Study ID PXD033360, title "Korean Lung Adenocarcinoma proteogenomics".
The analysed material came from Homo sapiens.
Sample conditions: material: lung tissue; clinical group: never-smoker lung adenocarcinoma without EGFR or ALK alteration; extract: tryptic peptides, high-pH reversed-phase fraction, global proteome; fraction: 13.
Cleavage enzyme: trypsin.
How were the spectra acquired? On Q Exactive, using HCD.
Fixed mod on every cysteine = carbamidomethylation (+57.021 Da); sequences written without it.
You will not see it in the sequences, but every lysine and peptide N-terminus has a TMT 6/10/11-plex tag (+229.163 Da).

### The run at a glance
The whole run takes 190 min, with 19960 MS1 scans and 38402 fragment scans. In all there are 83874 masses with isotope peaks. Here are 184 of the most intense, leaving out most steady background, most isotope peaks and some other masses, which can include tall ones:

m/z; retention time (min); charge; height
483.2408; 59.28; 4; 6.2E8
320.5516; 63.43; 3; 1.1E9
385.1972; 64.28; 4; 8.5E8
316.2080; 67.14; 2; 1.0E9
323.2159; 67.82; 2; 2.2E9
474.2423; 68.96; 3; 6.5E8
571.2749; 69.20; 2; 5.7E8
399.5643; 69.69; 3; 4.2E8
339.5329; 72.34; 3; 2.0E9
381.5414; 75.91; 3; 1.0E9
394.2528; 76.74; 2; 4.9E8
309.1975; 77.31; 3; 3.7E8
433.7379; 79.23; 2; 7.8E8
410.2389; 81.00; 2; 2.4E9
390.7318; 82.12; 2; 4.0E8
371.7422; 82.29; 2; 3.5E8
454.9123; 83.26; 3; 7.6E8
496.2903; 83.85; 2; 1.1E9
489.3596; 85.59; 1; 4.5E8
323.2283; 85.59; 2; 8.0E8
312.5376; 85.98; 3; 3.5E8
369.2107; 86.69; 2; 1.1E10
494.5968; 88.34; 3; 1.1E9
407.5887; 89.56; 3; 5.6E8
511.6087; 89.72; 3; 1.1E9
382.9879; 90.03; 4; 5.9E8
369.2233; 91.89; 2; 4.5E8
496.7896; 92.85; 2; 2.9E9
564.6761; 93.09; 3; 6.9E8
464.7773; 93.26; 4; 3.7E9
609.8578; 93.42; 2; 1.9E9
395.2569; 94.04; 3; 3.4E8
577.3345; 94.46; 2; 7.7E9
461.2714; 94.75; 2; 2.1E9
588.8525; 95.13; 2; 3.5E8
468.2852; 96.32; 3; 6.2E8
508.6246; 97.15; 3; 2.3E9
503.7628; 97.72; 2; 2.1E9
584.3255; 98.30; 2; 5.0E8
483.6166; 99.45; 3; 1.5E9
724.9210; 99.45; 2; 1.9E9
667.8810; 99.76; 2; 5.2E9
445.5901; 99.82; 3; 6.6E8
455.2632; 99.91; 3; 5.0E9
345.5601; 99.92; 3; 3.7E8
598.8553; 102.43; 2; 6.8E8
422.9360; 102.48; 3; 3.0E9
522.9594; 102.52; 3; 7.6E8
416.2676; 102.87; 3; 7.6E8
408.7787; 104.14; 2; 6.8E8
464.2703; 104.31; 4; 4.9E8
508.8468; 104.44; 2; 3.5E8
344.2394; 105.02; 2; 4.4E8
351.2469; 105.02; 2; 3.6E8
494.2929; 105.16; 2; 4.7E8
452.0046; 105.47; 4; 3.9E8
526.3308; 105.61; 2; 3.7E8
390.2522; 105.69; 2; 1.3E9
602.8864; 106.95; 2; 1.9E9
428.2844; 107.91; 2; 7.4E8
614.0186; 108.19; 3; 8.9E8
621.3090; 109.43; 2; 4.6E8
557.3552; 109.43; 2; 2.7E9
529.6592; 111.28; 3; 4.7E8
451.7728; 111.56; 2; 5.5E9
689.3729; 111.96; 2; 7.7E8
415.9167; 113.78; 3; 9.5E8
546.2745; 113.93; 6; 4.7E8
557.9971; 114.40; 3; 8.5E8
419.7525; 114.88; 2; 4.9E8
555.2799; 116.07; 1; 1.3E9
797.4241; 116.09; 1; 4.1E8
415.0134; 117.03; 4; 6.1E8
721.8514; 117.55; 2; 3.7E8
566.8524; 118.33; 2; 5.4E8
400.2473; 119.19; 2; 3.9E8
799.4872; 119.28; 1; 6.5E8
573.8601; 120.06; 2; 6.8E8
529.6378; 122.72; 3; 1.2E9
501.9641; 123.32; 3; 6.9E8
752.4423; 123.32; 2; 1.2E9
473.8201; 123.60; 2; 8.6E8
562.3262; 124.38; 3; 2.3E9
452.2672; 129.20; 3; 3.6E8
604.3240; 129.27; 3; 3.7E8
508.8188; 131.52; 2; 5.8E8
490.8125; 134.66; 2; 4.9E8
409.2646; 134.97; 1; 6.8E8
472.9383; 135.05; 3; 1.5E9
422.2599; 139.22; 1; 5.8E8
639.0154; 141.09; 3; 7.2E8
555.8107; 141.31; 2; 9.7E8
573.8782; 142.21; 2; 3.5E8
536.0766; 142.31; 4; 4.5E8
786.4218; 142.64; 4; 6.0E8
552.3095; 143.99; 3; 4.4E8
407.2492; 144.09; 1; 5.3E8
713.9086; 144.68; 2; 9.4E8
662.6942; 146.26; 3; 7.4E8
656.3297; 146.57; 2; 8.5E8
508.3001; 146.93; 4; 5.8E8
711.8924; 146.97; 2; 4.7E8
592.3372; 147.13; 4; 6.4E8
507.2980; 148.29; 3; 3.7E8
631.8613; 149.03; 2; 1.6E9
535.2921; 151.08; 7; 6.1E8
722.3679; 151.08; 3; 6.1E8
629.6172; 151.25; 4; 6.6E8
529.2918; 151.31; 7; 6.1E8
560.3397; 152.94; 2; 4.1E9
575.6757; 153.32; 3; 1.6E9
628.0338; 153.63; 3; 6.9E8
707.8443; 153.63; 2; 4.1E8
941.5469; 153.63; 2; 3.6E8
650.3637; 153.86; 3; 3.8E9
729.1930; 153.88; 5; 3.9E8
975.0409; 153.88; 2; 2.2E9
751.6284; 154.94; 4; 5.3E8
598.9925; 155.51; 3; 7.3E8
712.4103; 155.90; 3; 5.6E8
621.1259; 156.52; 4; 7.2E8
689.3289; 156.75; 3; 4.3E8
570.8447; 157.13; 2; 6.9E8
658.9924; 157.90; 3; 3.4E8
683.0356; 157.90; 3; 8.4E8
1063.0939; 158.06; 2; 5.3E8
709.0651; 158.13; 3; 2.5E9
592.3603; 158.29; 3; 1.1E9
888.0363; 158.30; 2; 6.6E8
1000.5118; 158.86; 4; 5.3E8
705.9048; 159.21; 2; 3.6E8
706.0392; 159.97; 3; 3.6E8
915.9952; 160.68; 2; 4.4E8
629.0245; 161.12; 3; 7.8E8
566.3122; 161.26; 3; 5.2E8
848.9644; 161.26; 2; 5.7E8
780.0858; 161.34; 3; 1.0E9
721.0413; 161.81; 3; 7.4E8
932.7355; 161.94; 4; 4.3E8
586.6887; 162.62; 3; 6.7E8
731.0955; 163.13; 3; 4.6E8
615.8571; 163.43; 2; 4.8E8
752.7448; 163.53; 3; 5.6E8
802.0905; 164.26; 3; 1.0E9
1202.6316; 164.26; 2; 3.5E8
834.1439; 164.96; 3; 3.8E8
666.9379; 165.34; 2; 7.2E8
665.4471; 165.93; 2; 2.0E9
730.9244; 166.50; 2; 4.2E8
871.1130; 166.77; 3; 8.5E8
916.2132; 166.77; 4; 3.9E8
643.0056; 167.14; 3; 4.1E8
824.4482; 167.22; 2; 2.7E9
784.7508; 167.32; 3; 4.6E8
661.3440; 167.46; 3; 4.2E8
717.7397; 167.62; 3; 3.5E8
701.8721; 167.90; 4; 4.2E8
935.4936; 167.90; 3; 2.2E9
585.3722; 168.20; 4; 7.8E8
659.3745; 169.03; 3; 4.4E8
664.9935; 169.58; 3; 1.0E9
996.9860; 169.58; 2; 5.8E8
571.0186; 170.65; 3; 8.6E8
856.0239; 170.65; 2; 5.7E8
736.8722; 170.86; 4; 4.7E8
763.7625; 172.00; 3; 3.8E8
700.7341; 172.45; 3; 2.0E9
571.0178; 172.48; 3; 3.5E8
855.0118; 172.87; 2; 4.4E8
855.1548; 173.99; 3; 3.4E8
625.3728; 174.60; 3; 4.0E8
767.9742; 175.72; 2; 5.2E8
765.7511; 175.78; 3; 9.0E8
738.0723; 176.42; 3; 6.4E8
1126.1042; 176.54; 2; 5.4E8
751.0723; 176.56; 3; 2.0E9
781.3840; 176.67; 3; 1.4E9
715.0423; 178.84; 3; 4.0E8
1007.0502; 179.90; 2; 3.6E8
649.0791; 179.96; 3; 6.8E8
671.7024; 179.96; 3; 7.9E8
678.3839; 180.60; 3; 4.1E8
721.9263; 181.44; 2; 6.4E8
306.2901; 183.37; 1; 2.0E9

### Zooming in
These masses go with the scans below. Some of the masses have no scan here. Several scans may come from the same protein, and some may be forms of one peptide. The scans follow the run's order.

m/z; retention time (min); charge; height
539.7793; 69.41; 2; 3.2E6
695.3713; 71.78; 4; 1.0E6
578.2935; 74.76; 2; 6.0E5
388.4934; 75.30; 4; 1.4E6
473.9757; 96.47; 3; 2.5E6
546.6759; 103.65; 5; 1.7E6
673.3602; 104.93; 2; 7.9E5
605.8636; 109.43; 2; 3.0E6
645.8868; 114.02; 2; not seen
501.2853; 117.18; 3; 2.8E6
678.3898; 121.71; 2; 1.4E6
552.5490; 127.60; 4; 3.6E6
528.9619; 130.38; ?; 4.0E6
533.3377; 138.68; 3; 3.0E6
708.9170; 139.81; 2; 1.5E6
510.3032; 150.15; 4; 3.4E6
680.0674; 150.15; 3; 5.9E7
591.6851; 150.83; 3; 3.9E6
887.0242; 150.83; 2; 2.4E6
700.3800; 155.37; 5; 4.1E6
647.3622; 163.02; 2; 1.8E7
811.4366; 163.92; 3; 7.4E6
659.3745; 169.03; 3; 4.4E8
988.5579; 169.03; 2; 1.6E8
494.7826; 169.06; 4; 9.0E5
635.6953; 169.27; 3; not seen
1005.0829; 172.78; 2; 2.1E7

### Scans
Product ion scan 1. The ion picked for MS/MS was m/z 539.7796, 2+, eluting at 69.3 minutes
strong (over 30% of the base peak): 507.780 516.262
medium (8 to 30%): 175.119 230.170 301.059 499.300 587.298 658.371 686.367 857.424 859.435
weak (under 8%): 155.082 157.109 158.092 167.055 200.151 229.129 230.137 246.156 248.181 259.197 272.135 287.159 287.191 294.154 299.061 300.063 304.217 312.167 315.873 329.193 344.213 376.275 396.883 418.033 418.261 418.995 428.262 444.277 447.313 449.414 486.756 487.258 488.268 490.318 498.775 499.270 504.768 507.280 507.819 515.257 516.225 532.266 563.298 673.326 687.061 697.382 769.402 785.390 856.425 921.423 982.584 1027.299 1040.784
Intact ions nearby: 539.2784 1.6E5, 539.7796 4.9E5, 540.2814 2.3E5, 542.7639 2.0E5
Peptide matches:
- GNDAVM(+15.99)AR (0.99)
Peak identities: 157.11 = y1-H2O, 158.09 = y1-NH3, 175.12 = y1, 229.13 = y2-NH3, 230.17 = cleaved tag, 246.16 = y2, 259.20 = a1, 287.19 = b1, 329.19 = y3-CH4SO, 428.26 = y4-CH4SO, 488.27 = a3, 499.30 = y5-CH4SO, 507.78 = p-CH4SO²⁺, 516.26 = b3, 563.30 = y5, 587.30 = b4, 658.37 = a5, 686.37 = b5, 769.40 = b6-CH4SO

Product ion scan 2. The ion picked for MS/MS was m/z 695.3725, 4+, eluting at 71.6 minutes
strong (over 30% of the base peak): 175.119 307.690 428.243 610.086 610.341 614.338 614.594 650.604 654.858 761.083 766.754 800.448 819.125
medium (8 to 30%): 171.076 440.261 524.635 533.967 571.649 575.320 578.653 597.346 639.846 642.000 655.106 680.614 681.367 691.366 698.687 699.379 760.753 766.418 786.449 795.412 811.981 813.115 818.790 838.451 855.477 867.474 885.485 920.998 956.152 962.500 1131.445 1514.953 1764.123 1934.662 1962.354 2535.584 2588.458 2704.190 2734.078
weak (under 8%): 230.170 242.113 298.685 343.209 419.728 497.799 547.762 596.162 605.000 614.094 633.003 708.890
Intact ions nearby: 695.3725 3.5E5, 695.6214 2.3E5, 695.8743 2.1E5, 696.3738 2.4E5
Peptide matches: unknown

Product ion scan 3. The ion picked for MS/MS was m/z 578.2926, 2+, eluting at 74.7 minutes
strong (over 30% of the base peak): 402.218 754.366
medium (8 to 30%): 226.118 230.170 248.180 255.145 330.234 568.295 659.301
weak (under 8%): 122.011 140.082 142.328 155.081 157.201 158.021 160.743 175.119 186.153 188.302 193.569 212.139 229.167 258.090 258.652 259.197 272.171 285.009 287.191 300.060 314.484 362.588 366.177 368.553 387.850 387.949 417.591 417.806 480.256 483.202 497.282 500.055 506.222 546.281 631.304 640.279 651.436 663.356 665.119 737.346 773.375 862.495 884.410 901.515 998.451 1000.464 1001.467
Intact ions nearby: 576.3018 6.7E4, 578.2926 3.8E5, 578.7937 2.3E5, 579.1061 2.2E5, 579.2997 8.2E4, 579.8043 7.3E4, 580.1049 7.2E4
Peptide matches:
- GDPCPQPR (0.98)
Peak identities: 175.12 = y1, 226.12 = internal-PQ, 230.17 = cleaved tag, 255.15 = y2-NH3, 258.09 = internal-PC, 259.20 = a1, 272.17 = y2, 287.19 = b1, 402.22 = b2, 480.26 = y4-NH3, 483.20 = internal-PCPQ, 497.28 = y4, 631.30 = a4, 659.30 = b4, 737.35 = y6-NH3, 754.37 = y6, 884.41 = b6

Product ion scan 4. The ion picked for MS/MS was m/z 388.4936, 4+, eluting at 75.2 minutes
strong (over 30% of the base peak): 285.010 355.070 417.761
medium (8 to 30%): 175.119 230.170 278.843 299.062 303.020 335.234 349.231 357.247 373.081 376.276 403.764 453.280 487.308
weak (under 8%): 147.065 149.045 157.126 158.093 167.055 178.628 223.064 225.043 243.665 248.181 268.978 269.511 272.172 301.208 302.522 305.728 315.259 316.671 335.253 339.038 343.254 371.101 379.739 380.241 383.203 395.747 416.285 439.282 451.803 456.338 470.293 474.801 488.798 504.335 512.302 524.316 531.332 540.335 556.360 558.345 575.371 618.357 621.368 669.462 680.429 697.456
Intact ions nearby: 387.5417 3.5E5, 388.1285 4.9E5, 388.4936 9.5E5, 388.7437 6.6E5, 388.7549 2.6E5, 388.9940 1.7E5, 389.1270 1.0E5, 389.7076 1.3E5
Peptide matches:
- RTPLHAAAQK (0.99)
Peak identities: 230.17 = cleaved tag, 278.84 = b5³⁺, 302.52 = b6³⁺, 349.23 = b4²⁺, 376.28 = y1, 417.76 = b5²⁺, 453.28 = b6²⁺, 470.29 = b2-NH3, 487.31 = y2-NH3, 488.80 = b7²⁺, 504.34 = y2, 524.32 = b8²⁺, 558.35 = y3-NH3, 575.37 = y3, 669.46 = a4, 680.43 = b4-NH3, 697.46 = b4

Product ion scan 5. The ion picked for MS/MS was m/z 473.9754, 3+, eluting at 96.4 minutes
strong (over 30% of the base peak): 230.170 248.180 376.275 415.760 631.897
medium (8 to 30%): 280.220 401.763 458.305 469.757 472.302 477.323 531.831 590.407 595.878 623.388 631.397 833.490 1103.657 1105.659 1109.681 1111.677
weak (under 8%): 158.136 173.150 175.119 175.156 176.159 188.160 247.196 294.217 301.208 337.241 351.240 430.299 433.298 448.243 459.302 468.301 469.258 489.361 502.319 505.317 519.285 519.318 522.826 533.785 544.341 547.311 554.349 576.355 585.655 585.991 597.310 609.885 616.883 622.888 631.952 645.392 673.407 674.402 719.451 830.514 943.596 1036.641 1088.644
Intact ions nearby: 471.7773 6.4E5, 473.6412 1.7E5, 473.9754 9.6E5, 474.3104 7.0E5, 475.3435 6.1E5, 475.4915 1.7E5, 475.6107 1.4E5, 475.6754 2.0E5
Peptide matches:
- KGGETIK (0.85)
- KGGETLK (0.10)
These differ only by I and L, which have the same mass.
Peak identities, taking the likeliest candidate: 230.17 = cleaved tag, 294.22 = b1²⁺, 351.24 = b3²⁺, 376.28 = y1, 415.76 = b4²⁺, 468.30 = p-NH3³⁺, 489.36 = y2, 522.83 = b6²⁺, 590.41 = y3, 719.45 = y4, 830.51 = b4, 833.49 = y6

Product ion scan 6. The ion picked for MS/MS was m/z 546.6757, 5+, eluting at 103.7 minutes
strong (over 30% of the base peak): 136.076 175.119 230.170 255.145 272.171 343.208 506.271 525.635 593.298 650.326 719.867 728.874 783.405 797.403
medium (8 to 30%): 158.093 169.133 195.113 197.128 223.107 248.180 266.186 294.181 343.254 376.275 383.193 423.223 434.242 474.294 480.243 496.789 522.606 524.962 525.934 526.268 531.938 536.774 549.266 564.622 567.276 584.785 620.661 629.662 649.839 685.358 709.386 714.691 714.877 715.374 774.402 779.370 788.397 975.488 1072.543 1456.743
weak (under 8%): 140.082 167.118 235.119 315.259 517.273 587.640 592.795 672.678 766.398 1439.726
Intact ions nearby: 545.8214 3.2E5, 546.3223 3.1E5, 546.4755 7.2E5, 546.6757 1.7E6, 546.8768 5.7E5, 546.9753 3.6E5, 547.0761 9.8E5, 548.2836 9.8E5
Peptide matches:
- LMENM(+15.99)RNDIASHPPVEGSYAPR (0.85)
Peak identities: 136.08 = Imm-Y, 158.09 = y1-NH3, 175.12 = y1, 230.17 = cleaved tag, 255.15 = y2-NH3, 272.17 = y2, 294.18 = internal-PPV, 315.26 = a1, 343.21 = y3, 343.25 = b1, 383.19 = internal-PVEG, 423.22 = internal-PPVE, 474.29 = b2, 480.24 = internal-PPVEG, 506.27 = y4, 536.77 = y10²⁺, 567.28 = internal-PPVEGS, 593.30 = y5, 650.33 = y6, 779.37 = y7, 975.49 = y9, 1072.54 = y10, 1456.74 = b11-CH4SO

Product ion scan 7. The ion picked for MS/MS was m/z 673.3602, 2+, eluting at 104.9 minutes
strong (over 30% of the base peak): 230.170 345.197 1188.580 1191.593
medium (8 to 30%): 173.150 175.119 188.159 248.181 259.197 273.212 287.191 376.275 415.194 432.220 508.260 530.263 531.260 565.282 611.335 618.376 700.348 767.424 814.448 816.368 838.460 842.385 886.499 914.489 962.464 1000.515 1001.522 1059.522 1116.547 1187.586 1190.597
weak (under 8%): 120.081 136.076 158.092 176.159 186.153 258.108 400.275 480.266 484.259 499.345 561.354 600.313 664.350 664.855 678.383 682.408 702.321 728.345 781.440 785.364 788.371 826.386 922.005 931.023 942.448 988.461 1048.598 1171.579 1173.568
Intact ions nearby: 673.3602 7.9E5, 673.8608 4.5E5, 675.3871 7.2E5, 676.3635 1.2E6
Peptide matches:
- DYGYGGQK (0.99)
Peak identities: 136.08 = Imm-Y, 230.17 = cleaved tag, 345.20 = b1, 376.28 = y1, 480.27 = a2, 508.26 = b2, 561.35 = y3, 565.28 = b3, 618.38 = y4, 664.35 = p-H2O²⁺, 664.86 = p-H2O²⁺ isotope, 700.35 = a4, 728.35 = b4, 781.44 = y5, 785.36 = b5, 838.46 = y6, 842.39 = b6, 1001.52 = y7

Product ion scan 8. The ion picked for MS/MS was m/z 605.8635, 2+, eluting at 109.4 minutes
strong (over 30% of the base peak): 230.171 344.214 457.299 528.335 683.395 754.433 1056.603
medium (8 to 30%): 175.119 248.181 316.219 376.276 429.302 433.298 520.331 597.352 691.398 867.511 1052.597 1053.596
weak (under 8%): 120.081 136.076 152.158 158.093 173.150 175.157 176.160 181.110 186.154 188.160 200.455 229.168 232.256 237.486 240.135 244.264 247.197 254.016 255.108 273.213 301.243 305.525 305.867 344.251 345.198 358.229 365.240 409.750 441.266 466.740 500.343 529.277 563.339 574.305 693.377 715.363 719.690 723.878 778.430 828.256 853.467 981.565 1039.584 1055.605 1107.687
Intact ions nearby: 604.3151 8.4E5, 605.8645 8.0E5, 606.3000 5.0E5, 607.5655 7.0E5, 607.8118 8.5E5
Peptide matches:
- NLAYSGK (0.99)
Peak identities: 136.08 = Imm-Y, 230.17 = cleaved tag, 316.22 = a1, 344.21 = b1, 376.28 = y1, 429.30 = a2, 433.30 = y2, 457.30 = b2, 500.34 = a3, 520.33 = y3, 528.34 = b3, 597.35 = p-NH3²⁺, 683.40 = y4, 691.40 = b4, 754.43 = y5, 778.43 = b5, 867.51 = y6

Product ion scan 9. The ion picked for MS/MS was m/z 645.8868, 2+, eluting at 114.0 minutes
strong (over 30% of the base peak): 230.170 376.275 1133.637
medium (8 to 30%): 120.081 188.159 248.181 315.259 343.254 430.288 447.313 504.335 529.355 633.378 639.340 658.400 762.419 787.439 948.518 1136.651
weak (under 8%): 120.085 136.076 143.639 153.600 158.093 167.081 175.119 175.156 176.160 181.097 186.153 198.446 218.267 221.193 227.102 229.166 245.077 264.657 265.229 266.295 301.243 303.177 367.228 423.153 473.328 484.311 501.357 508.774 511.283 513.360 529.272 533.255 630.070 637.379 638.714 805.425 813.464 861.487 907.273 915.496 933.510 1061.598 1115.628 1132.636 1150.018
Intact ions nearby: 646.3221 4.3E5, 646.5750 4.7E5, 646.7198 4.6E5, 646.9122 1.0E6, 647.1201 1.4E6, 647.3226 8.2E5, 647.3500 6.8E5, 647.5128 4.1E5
Peptide matches:
- LSVEEQK (0.99)
Peak identities: 230.17 = cleaved tag, 315.26 = a1, 343.25 = b1, 376.28 = y1, 430.29 = b2, 501.36 = a3, 504.34 = y2, 529.36 = b3, 633.38 = y3, 637.38 = p-NH3²⁺, 658.40 = b4, 762.42 = y4, 787.44 = b5, 861.49 = y5, 915.50 = b6, 948.52 = y6

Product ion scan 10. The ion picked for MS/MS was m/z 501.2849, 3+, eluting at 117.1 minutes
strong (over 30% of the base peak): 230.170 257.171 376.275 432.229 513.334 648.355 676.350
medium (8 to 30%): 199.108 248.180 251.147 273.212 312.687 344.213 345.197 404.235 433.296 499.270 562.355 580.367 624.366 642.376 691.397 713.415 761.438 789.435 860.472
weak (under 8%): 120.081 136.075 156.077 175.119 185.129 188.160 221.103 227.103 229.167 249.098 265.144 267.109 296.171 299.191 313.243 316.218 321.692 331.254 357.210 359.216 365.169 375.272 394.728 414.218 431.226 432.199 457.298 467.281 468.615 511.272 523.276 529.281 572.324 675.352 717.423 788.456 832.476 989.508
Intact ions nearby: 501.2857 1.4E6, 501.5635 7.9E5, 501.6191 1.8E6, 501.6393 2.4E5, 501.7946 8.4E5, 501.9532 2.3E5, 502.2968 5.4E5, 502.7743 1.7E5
Peptide matches:
- DSPFLAEHK (0.99)
Peak identities: 120.08 = Imm-F, 185.13 = internal-LA, 230.17 = cleaved tag, 249.10 = internal-EH-H2O, 257.17 = y2²⁺, 267.11 = internal-EH, 312.69 = y3-H2O²⁺, 321.69 = y3²⁺, 345.20 = b1, 357.21 = y4²⁺, 376.28 = y1, 404.24 = a2, 414.22 = b2-H2O, 432.23 = b2, 511.27 = b3-H2O, 513.33 = y2, 529.28 = b3, 624.37 = y3-H2O, 642.38 = y3, 648.36 = a4, 676.35 = b4, 713.42 = y4, 761.44 = a5, 789.44 = b5, 832.48 = a6, 860.47 = b6, 989.51 = b7

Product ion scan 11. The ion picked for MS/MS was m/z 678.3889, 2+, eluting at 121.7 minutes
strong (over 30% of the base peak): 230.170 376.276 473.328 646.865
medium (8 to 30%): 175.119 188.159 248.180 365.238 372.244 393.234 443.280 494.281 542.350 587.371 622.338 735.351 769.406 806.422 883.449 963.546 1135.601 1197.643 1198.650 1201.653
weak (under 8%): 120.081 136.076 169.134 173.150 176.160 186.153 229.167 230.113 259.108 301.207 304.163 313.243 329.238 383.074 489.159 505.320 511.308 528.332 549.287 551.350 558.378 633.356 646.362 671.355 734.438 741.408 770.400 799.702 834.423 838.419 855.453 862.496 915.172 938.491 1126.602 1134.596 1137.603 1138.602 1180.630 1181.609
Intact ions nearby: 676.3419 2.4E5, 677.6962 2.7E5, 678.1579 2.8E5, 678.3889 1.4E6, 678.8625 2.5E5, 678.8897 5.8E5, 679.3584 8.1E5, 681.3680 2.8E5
Peptide matches:
- YTQFNPK (0.99)
Peak identities: 120.08 = Imm-F, 136.08 = Imm-Y, 230.17 = cleaved tag, 365.24 = a1, 376.28 = y1, 393.23 = b1, 473.33 = y2, 494.28 = b2, 587.37 = y3, 622.34 = b3, 734.44 = y4, 741.41 = a4, 769.41 = b4, 855.45 = a5, 862.50 = y5, 883.45 = b5, 963.55 = y6

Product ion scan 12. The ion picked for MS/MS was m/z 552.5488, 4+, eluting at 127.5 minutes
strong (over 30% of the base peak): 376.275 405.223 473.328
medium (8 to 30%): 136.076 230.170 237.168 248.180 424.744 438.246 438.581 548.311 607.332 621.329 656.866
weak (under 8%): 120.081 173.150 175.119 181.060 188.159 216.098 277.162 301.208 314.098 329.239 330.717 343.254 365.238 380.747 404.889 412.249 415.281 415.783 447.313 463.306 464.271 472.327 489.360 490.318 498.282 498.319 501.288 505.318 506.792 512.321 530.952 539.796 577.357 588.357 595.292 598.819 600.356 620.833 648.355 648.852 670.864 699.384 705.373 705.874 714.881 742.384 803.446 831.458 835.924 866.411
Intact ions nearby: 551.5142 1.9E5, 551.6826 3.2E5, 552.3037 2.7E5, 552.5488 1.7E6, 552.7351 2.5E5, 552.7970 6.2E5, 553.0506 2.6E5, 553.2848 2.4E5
Peptide matches:
- AYLRDFM(+15.99)YVSQDPK (0.90)
Peak identities: 120.08 = Imm-F, 136.08 = Imm-Y, 230.17 = cleaved tag, 237.17 = y2²⁺, 301.21 = b1, 376.28 = y1, 424.74 = b5²⁺, 464.27 = b2, 473.33 = y2, 498.28 = b6²⁺, 577.36 = b3, 588.36 = y3, 699.38 = y4-NH3, 803.45 = y5, 831.46 = b5-NH3

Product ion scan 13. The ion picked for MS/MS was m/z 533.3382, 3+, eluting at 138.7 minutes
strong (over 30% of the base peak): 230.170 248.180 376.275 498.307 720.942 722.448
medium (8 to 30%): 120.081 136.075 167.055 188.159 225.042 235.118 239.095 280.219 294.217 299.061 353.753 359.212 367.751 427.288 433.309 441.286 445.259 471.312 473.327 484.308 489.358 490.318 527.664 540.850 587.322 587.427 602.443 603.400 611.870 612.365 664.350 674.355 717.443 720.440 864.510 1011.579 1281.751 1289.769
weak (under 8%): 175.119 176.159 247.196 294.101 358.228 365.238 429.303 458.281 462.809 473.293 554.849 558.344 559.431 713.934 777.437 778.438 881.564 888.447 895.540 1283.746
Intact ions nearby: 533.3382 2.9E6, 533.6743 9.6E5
Peptide matches:
- KFFNLNK (0.99)
Peak identities: 120.08 = Imm-F, 230.17 = cleaved tag, 294.22 = b1²⁺, 367.75 = b2²⁺, 376.28 = y1, 441.29 = b3²⁺, 473.29 = y2-NH3, 490.32 = y2, 498.31 = b4²⁺, 527.66 = p-NH3³⁺, 554.85 = b5²⁺, 559.43 = a1, 587.43 = b1, 603.40 = y3, 611.87 = b6²⁺, 717.44 = y4, 864.51 = y5, 881.56 = b3, 1011.58 = y6

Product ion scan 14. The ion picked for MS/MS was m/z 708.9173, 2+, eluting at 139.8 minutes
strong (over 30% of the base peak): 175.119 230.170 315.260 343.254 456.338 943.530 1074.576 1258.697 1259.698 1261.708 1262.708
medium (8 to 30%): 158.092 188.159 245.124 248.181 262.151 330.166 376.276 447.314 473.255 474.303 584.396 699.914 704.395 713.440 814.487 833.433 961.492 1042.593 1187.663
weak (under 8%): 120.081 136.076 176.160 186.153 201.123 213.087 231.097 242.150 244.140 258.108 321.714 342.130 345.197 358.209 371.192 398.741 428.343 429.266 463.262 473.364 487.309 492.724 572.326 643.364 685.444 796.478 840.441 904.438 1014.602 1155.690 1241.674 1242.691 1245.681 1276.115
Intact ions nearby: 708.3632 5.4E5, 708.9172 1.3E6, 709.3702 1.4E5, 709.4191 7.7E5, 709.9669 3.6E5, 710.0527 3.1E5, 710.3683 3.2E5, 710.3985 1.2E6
Peptide matches:
- LIQETEVISR (0.99)
Peak identities: 158.09 = y1-NH3, 175.12 = y1, 201.12 = internal-IS, 213.09 = internal-ET-H2O, 230.17 = cleaved tag, 231.10 = internal-ET, 242.15 = internal-IQ, 244.14 = y2-H2O, 245.12 = y2-NH3, 258.11 = internal-QE, 262.15 = y2, 315.26 = a1, 330.17 = internal-TEV, 343.25 = b1, 358.21 = y3-NH3, 371.19 = internal-IQE, 428.34 = a2, 456.34 = b2, 474.30 = y4, 584.40 = b3, 685.44 = a4, 699.91 = p-H2O²⁺, 704.40 = y6, 713.44 = b4, 796.48 = b5-H2O, 814.49 = b5, 833.43 = y7, 943.53 = b6, 961.49 = y8, 1014.60 = a7, 1042.59 = b7, 1074.58 = y9, 1155.69 = b8

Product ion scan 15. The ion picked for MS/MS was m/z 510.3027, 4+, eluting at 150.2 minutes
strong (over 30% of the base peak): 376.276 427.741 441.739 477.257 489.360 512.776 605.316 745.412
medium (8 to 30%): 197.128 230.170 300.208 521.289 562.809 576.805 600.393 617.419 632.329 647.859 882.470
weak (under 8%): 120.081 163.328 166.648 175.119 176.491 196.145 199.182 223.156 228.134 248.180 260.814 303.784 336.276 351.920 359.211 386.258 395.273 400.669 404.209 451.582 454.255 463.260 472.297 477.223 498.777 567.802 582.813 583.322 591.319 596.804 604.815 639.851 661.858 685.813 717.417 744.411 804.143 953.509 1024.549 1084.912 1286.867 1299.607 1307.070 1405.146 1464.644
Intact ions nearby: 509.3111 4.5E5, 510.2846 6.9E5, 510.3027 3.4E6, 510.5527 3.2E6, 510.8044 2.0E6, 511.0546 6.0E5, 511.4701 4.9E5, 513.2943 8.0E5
Peptide matches:
- ELCLHAAQGLVQLK (0.99)
Peak identities: 228.13 = internal-VQ, 230.17 = cleaved tag, 359.21 = b1, 376.28 = y1, 441.74 = b5²⁺, 472.30 = b2, 477.26 = b6²⁺, 489.36 = y2, 512.78 = b7²⁺, 567.80 = b8-H2O²⁺, 576.81 = b8²⁺, 596.80 = b9-NH3²⁺, 600.39 = y3-NH3, 605.32 = b9²⁺, 617.42 = y3, 632.33 = b3, 661.86 = b10²⁺, 717.42 = a4, 745.41 = b4, 882.47 = b5, 953.51 = b6, 1024.55 = b7

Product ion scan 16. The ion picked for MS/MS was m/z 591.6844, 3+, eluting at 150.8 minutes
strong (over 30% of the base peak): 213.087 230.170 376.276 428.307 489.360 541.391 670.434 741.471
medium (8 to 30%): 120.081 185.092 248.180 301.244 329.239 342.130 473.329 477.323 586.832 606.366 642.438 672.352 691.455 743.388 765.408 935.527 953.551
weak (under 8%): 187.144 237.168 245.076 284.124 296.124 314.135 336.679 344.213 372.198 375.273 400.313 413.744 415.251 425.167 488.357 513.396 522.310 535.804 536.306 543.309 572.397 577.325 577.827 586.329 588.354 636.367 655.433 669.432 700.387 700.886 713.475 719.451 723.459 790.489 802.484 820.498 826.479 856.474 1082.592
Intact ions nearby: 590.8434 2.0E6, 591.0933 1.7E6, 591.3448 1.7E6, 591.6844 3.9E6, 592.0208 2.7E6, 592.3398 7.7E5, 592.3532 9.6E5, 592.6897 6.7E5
Peptide matches:
- VVLEAPDETTLK (0.99)
Peak identities: 185.09 = internal-PD-CO, 213.09 = internal-PD, 230.17 = cleaved tag, 245.08 = internal-DE, 284.12 = internal-APD, 301.24 = a1, 329.24 = b1, 342.13 = internal-PDE, 376.28 = y1, 400.31 = a2, 428.31 = b2, 489.36 = y2, 513.40 = a3, 541.39 = b3, 543.31 = y8-H2O²⁺, 572.40 = y3-H2O, 642.44 = a4, 670.43 = b4, 691.46 = y4, 713.48 = a5, 723.46 = b5-H2O, 741.47 = b5, 802.48 = y5-H2O, 820.50 = y5, 935.53 = y6, 953.55 = b7, 1082.59 = b8

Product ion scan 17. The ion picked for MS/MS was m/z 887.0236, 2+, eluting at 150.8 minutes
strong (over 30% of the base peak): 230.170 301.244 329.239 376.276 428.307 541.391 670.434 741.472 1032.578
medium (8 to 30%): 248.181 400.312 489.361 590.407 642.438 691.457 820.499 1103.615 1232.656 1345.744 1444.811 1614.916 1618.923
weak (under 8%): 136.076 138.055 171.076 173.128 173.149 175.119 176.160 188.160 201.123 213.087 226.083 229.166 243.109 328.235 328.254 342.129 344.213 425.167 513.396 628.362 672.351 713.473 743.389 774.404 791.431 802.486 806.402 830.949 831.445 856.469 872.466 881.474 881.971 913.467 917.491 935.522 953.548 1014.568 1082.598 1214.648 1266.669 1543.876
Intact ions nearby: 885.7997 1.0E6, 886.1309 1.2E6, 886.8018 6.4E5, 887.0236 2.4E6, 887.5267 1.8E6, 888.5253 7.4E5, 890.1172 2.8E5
The same neutral mass as scan 16, in a different charge state and at about the same time. Shared peaks include scan 16's b5, b7, b8, y1, y2, y4, y5 and y6.
Peptide matches:
- VVLEAPDETTLK (0.99)
Peak identities: 213.09 = internal-PD, 230.17 = cleaved tag, 301.24 = a1, 329.24 = b1, 342.13 = internal-PDE, 376.28 = y1, 400.31 = a2, 428.31 = b2, 489.36 = y2, 513.40 = a3, 541.39 = b3, 590.41 = y3, 642.44 = a4, 670.43 = b4, 691.46 = y4, 713.47 = a5, 741.47 = b5, 802.49 = y5-H2O, 820.50 = y5, 935.52 = y6, 953.55 = b7, 1014.57 = y7-H2O, 1032.58 = y7, 1082.60 = b8, 1103.62 = y8, 1214.65 = y9-H2O, 1232.66 = y9, 1266.67 = b10-H2O, 1345.74 = y10, 1444.81 = y11

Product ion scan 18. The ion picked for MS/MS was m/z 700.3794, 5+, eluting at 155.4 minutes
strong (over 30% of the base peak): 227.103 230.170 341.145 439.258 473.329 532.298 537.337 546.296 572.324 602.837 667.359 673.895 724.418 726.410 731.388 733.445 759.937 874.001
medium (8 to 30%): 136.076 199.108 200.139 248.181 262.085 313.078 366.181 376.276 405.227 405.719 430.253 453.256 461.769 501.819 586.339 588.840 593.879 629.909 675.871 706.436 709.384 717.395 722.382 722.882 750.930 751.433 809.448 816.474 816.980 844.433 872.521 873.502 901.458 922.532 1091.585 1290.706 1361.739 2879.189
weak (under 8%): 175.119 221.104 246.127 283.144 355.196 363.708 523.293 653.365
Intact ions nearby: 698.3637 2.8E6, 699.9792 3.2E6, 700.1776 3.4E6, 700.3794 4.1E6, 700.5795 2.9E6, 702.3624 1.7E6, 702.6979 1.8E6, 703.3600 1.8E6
Peptide matches:
- NIDHM(+15.99)LWLEQPENIATCIALRPYPK as its M+1 isotope (0.90)
Peak identities: 136.08 = Imm-Y, 230.17 = cleaved tag, 341.15 = internal-PEN, 355.20 = b4²⁺, 376.28 = y1, 473.33 = y2, 501.82 = y6²⁺, 537.34 = y7²⁺, 572.32 = b3, 593.88 = y8²⁺, 673.90 = y9²⁺, 709.38 = b4, 724.42 = y10²⁺, 733.45 = y4, 750.93 = y11-H2O²⁺, 751.43 = y11-H2O²⁺ isotope, 759.94 = y11²⁺, 816.47 = y12²⁺, 816.98 = y12²⁺ isotope, 872.52 = y5-NH3, 873.50 = y13²⁺, 874.00 = y13²⁺ isotope, 1091.59 = b7-CH4SO

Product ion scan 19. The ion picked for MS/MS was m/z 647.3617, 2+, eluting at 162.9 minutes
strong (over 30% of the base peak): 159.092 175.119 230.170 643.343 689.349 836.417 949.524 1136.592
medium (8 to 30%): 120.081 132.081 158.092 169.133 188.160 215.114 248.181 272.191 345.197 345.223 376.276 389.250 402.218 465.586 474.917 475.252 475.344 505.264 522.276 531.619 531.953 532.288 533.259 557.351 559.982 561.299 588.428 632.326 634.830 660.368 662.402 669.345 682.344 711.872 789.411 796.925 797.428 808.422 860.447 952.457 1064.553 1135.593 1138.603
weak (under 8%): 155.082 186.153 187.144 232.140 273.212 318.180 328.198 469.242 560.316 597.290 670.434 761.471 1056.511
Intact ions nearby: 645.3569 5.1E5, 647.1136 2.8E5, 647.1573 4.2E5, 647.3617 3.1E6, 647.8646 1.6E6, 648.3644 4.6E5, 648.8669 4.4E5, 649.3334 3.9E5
Peptide matches:
- DGMVGFIIGR (0.99)
Peak identities: 120.08 = Imm-F, 158.09 = y1-NH3, 175.12 = y1, 215.11 = y2-NH3, 230.17 = cleaved tag, 232.14 = y2, 318.18 = internal-GFI, 328.20 = y3-NH3, 345.20 = b1, 345.22 = y3, 402.22 = b2, 505.26 = a3, 533.26 = b3, 632.33 = b4, 662.40 = y6, 689.35 = b5, 761.47 = y7, 808.42 = a6, 836.42 = b6, 949.52 = y9

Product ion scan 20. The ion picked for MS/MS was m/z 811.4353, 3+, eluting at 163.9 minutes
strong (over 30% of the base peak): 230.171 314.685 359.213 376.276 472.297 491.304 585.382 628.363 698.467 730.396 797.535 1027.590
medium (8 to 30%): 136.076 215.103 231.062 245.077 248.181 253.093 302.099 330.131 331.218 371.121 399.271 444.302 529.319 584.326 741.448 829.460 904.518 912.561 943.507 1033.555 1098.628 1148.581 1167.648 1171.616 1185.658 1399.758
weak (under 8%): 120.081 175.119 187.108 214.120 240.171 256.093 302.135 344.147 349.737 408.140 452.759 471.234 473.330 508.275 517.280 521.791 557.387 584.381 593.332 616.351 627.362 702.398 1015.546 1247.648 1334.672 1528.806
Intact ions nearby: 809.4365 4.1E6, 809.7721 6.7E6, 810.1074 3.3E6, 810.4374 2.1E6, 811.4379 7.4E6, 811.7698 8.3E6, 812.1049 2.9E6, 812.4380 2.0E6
Peptide matches:
- EIILVDDASVDEYLHDK (0.99)
Peak identities: 136.08 = Imm-Y, 187.11 = internal-SV, 215.10 = internal-VD, 230.17 = cleaved tag, 231.06 = internal-DD, 245.08 = internal-DE, 253.09 = internal-HD, 302.10 = internal-DDA, 302.14 = internal-SVD, 314.69 = y3²⁺, 330.13 = internal-VDD, 331.22 = a1, 344.15 = internal-VDE, 359.21 = b1, 376.28 = y1, 408.14 = internal-DEY, 444.30 = a2, 452.76 = y5²⁺, 472.30 = b2, 491.30 = y2, 508.28 = y6-H2O²⁺, 517.28 = y6²⁺, 557.39 = a3, 585.38 = b3, 628.36 = y3, 698.47 = b4, 741.45 = y4, 797.54 = b5, 904.52 = y5, 912.56 = b6, 1015.55 = y6-H2O, 1027.59 = b7, 1033.56 = y6, 1098.63 = b8, 1148.58 = y7, 1167.65 = b9-H2O, 1185.66 = b9, 1247.65 = y8, 1334.67 = y9, 1399.76 = b11, 1528.81 = b12

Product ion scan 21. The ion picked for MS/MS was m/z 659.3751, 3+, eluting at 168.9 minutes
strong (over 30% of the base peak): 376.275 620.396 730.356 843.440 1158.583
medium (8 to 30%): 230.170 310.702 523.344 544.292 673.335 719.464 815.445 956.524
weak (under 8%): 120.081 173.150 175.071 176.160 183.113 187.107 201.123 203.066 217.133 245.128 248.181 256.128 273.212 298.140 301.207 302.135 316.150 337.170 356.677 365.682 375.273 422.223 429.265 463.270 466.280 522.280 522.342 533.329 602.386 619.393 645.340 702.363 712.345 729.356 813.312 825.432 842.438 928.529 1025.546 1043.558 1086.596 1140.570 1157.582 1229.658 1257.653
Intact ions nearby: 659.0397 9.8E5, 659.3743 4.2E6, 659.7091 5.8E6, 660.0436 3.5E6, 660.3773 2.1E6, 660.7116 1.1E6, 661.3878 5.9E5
Peptide matches:
- AQDEGLLSDVVPFK (0.99)
Peak identities: 120.08 = Imm-F, 175.07 = internal-SD-CO, 183.11 = internal-LS-H2O, 201.12 = internal-LS, 203.07 = internal-SD, 217.13 = internal-PF-CO, 230.17 = cleaved tag, 245.13 = internal-PF, 273.21 = a1, 298.14 = internal-LSD-H2O, 301.21 = b1, 302.14 = internal-SDV, 310.70 = y3²⁺, 316.15 = internal-LSD, 376.28 = y1, 429.27 = b2, 523.34 = y2, 544.29 = b3, 602.39 = y3-H2O, 620.40 = y3, 645.34 = a4, 673.34 = b4, 702.36 = a5, 712.35 = b5-H2O, 719.46 = y4, 730.36 = b5, 815.45 = a6, 825.43 = b6-H2O, 843.44 = b6, 928.53 = a7, 956.52 = b7, 1025.55 = b8-H2O, 1043.56 = b8, 1140.57 = b9-H2O, 1158.58 = b9, 1229.66 = a10, 1257.65 = b10

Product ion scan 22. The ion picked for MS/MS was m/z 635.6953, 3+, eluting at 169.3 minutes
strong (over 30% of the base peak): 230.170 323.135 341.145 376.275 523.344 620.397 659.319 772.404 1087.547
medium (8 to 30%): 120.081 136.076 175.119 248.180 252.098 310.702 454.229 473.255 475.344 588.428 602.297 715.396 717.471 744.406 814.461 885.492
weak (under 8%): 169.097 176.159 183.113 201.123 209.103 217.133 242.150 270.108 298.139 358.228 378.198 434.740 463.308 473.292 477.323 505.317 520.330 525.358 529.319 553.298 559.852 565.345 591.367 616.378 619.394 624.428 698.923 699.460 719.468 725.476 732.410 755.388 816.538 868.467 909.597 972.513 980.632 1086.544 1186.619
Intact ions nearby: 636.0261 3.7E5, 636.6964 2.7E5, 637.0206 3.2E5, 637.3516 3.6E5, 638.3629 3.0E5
Against scan 21, the neutral mass is about 71.04 Da lighter. The peaks in common include scan 21's y1, y2, y3, y3²⁺ and y4. Moved by the same mass: that scan's b2 to 358.23 (b1 here), b3 to 473.26 (b2 here), b4 to 602.30 (b3 here), b5 to 659.32 (b4 here), b6 to 772.40 (b5 here).
Peptide matches:
- QDEGLLSDVVPFK (0.99)
Peak identities: 120.08 = Imm-F, 183.11 = internal-LS-H2O, 201.12 = internal-LS, 230.17 = cleaved tag, 310.70 = y3²⁺, 358.23 = b1, 376.28 = y1, 473.26 = b2, 523.34 = y2, 602.30 = b3, 620.40 = y3, 659.32 = b4, 719.47 = y4, 744.41 = a5, 772.40 = b5, 868.47 = b6-NH3, 885.49 = b6, 972.51 = b7, 1087.55 = b8, 1186.62 = b9

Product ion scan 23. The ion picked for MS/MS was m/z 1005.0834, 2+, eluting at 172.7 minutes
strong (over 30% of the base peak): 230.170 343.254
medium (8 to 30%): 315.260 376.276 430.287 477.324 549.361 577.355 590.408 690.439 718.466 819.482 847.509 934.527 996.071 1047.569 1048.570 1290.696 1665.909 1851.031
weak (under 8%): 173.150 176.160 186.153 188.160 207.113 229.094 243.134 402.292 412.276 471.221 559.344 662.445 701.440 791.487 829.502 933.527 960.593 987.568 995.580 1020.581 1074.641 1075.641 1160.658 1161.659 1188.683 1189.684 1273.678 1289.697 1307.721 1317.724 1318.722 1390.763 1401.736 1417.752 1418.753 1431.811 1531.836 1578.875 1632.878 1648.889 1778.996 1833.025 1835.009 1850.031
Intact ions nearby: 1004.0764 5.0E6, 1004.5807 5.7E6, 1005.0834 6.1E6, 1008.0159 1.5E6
Peptide matches: not identified

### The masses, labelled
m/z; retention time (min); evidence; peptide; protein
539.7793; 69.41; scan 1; GNDAVM(+15.99)AR; ACO1
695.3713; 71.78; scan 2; not assigned; -
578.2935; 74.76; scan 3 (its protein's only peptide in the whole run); GDPCPQPR; DUOX1 (rests on one peptide)
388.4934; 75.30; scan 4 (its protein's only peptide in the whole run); RTPLHAAAQK; EHMT2 (rests on one peptide)
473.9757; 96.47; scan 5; KGGETIK; FUBP1 (or a close relative)
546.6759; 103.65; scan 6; LMENM(+15.99)RNDIASHPPVEGSYAPR; SND1
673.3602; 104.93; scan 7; DYGYGGQK; FUBP1
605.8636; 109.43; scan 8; NLAYSGK; PSMD10
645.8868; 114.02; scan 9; LSVEEQK; GALNT3 (or a close relative)
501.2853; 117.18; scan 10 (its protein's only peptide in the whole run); DSPFLAEHK; PPFIBP2 (rests on one peptide)
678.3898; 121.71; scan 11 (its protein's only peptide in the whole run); YTQFNPK; GNE (rests on one peptide)
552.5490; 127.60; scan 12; AYLRDFM(+15.99)YVSQDPK; HADHB
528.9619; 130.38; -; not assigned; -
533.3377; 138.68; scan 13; KFFNLNK; ACO1
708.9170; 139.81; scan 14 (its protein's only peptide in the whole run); LIQETEVISR; VEZT (rests on one peptide)
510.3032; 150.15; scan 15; ELCLHAAQGLVQLK; GALNT3
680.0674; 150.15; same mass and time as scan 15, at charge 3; ELCLHAAQGLVQLK; GALNT3
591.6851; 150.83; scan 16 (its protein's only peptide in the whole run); VVLEAPDETTLK; PTRHD1 (rests on one peptide)
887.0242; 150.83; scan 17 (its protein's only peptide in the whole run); VVLEAPDETTLK; PTRHD1 (rests on one peptide)
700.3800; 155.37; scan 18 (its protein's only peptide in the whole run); NIDHM(+15.99)LWLEQPENIATCIALRPYPK as its M+1 isotope; PTRHD1 (rests on one peptide)
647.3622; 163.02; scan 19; DGMVGFIIGR; FUBP1
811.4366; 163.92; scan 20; EIILVDDASVDEYLHDK; GALNT3
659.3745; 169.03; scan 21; AQDEGLLSDVVPFK; HADHB
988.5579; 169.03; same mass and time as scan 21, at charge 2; AQDEGLLSDVVPFK; HADHB
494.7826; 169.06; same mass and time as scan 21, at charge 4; AQDEGLLSDVVPFK; HADHB
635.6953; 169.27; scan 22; QDEGLLSDVVPFK; HADHB
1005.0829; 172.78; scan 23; not assigned; -

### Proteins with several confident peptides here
- Scans 1 and 13: 2 peptides of Cytoplasmic aconitate hydratase (ACO1, P21399). These scans cover residues 20-26 and 714-721 of its 889 residues.
- Scans 5, 7 and 19: 3 peptides of Far upstream element-binding protein 1 (FUBP1, Q96AE4). These scans cover residues 57-64, 109-118 and 203-209 of its 644 residues. 1 of the peptides could also come from a close relative.
- Scans 9, 15 and 20: 3 peptides of Polypeptide N-acetylgalactosaminyltransferase 3 (GALNT3, Q14435). These scans cover residues 133-139, 219-235 and 559-572 of its 633 residues. 1 of the peptides could also come from a close relative.
- Scans 12, 21 and 22: 3 peptides of Trifunctional enzyme subunit beta, mitochondrial (HADHB, P55084). These scans cover residues 255-268 and 335-348 of its 474 residues.
- Scans 16, 17 and 18: 2 peptides of Putative peptidyl-tRNA hydrolase PTRHD1 (PTRHD1, Q6GMV3). These scans cover residues 81-92 and 102-126 of its 140 residues.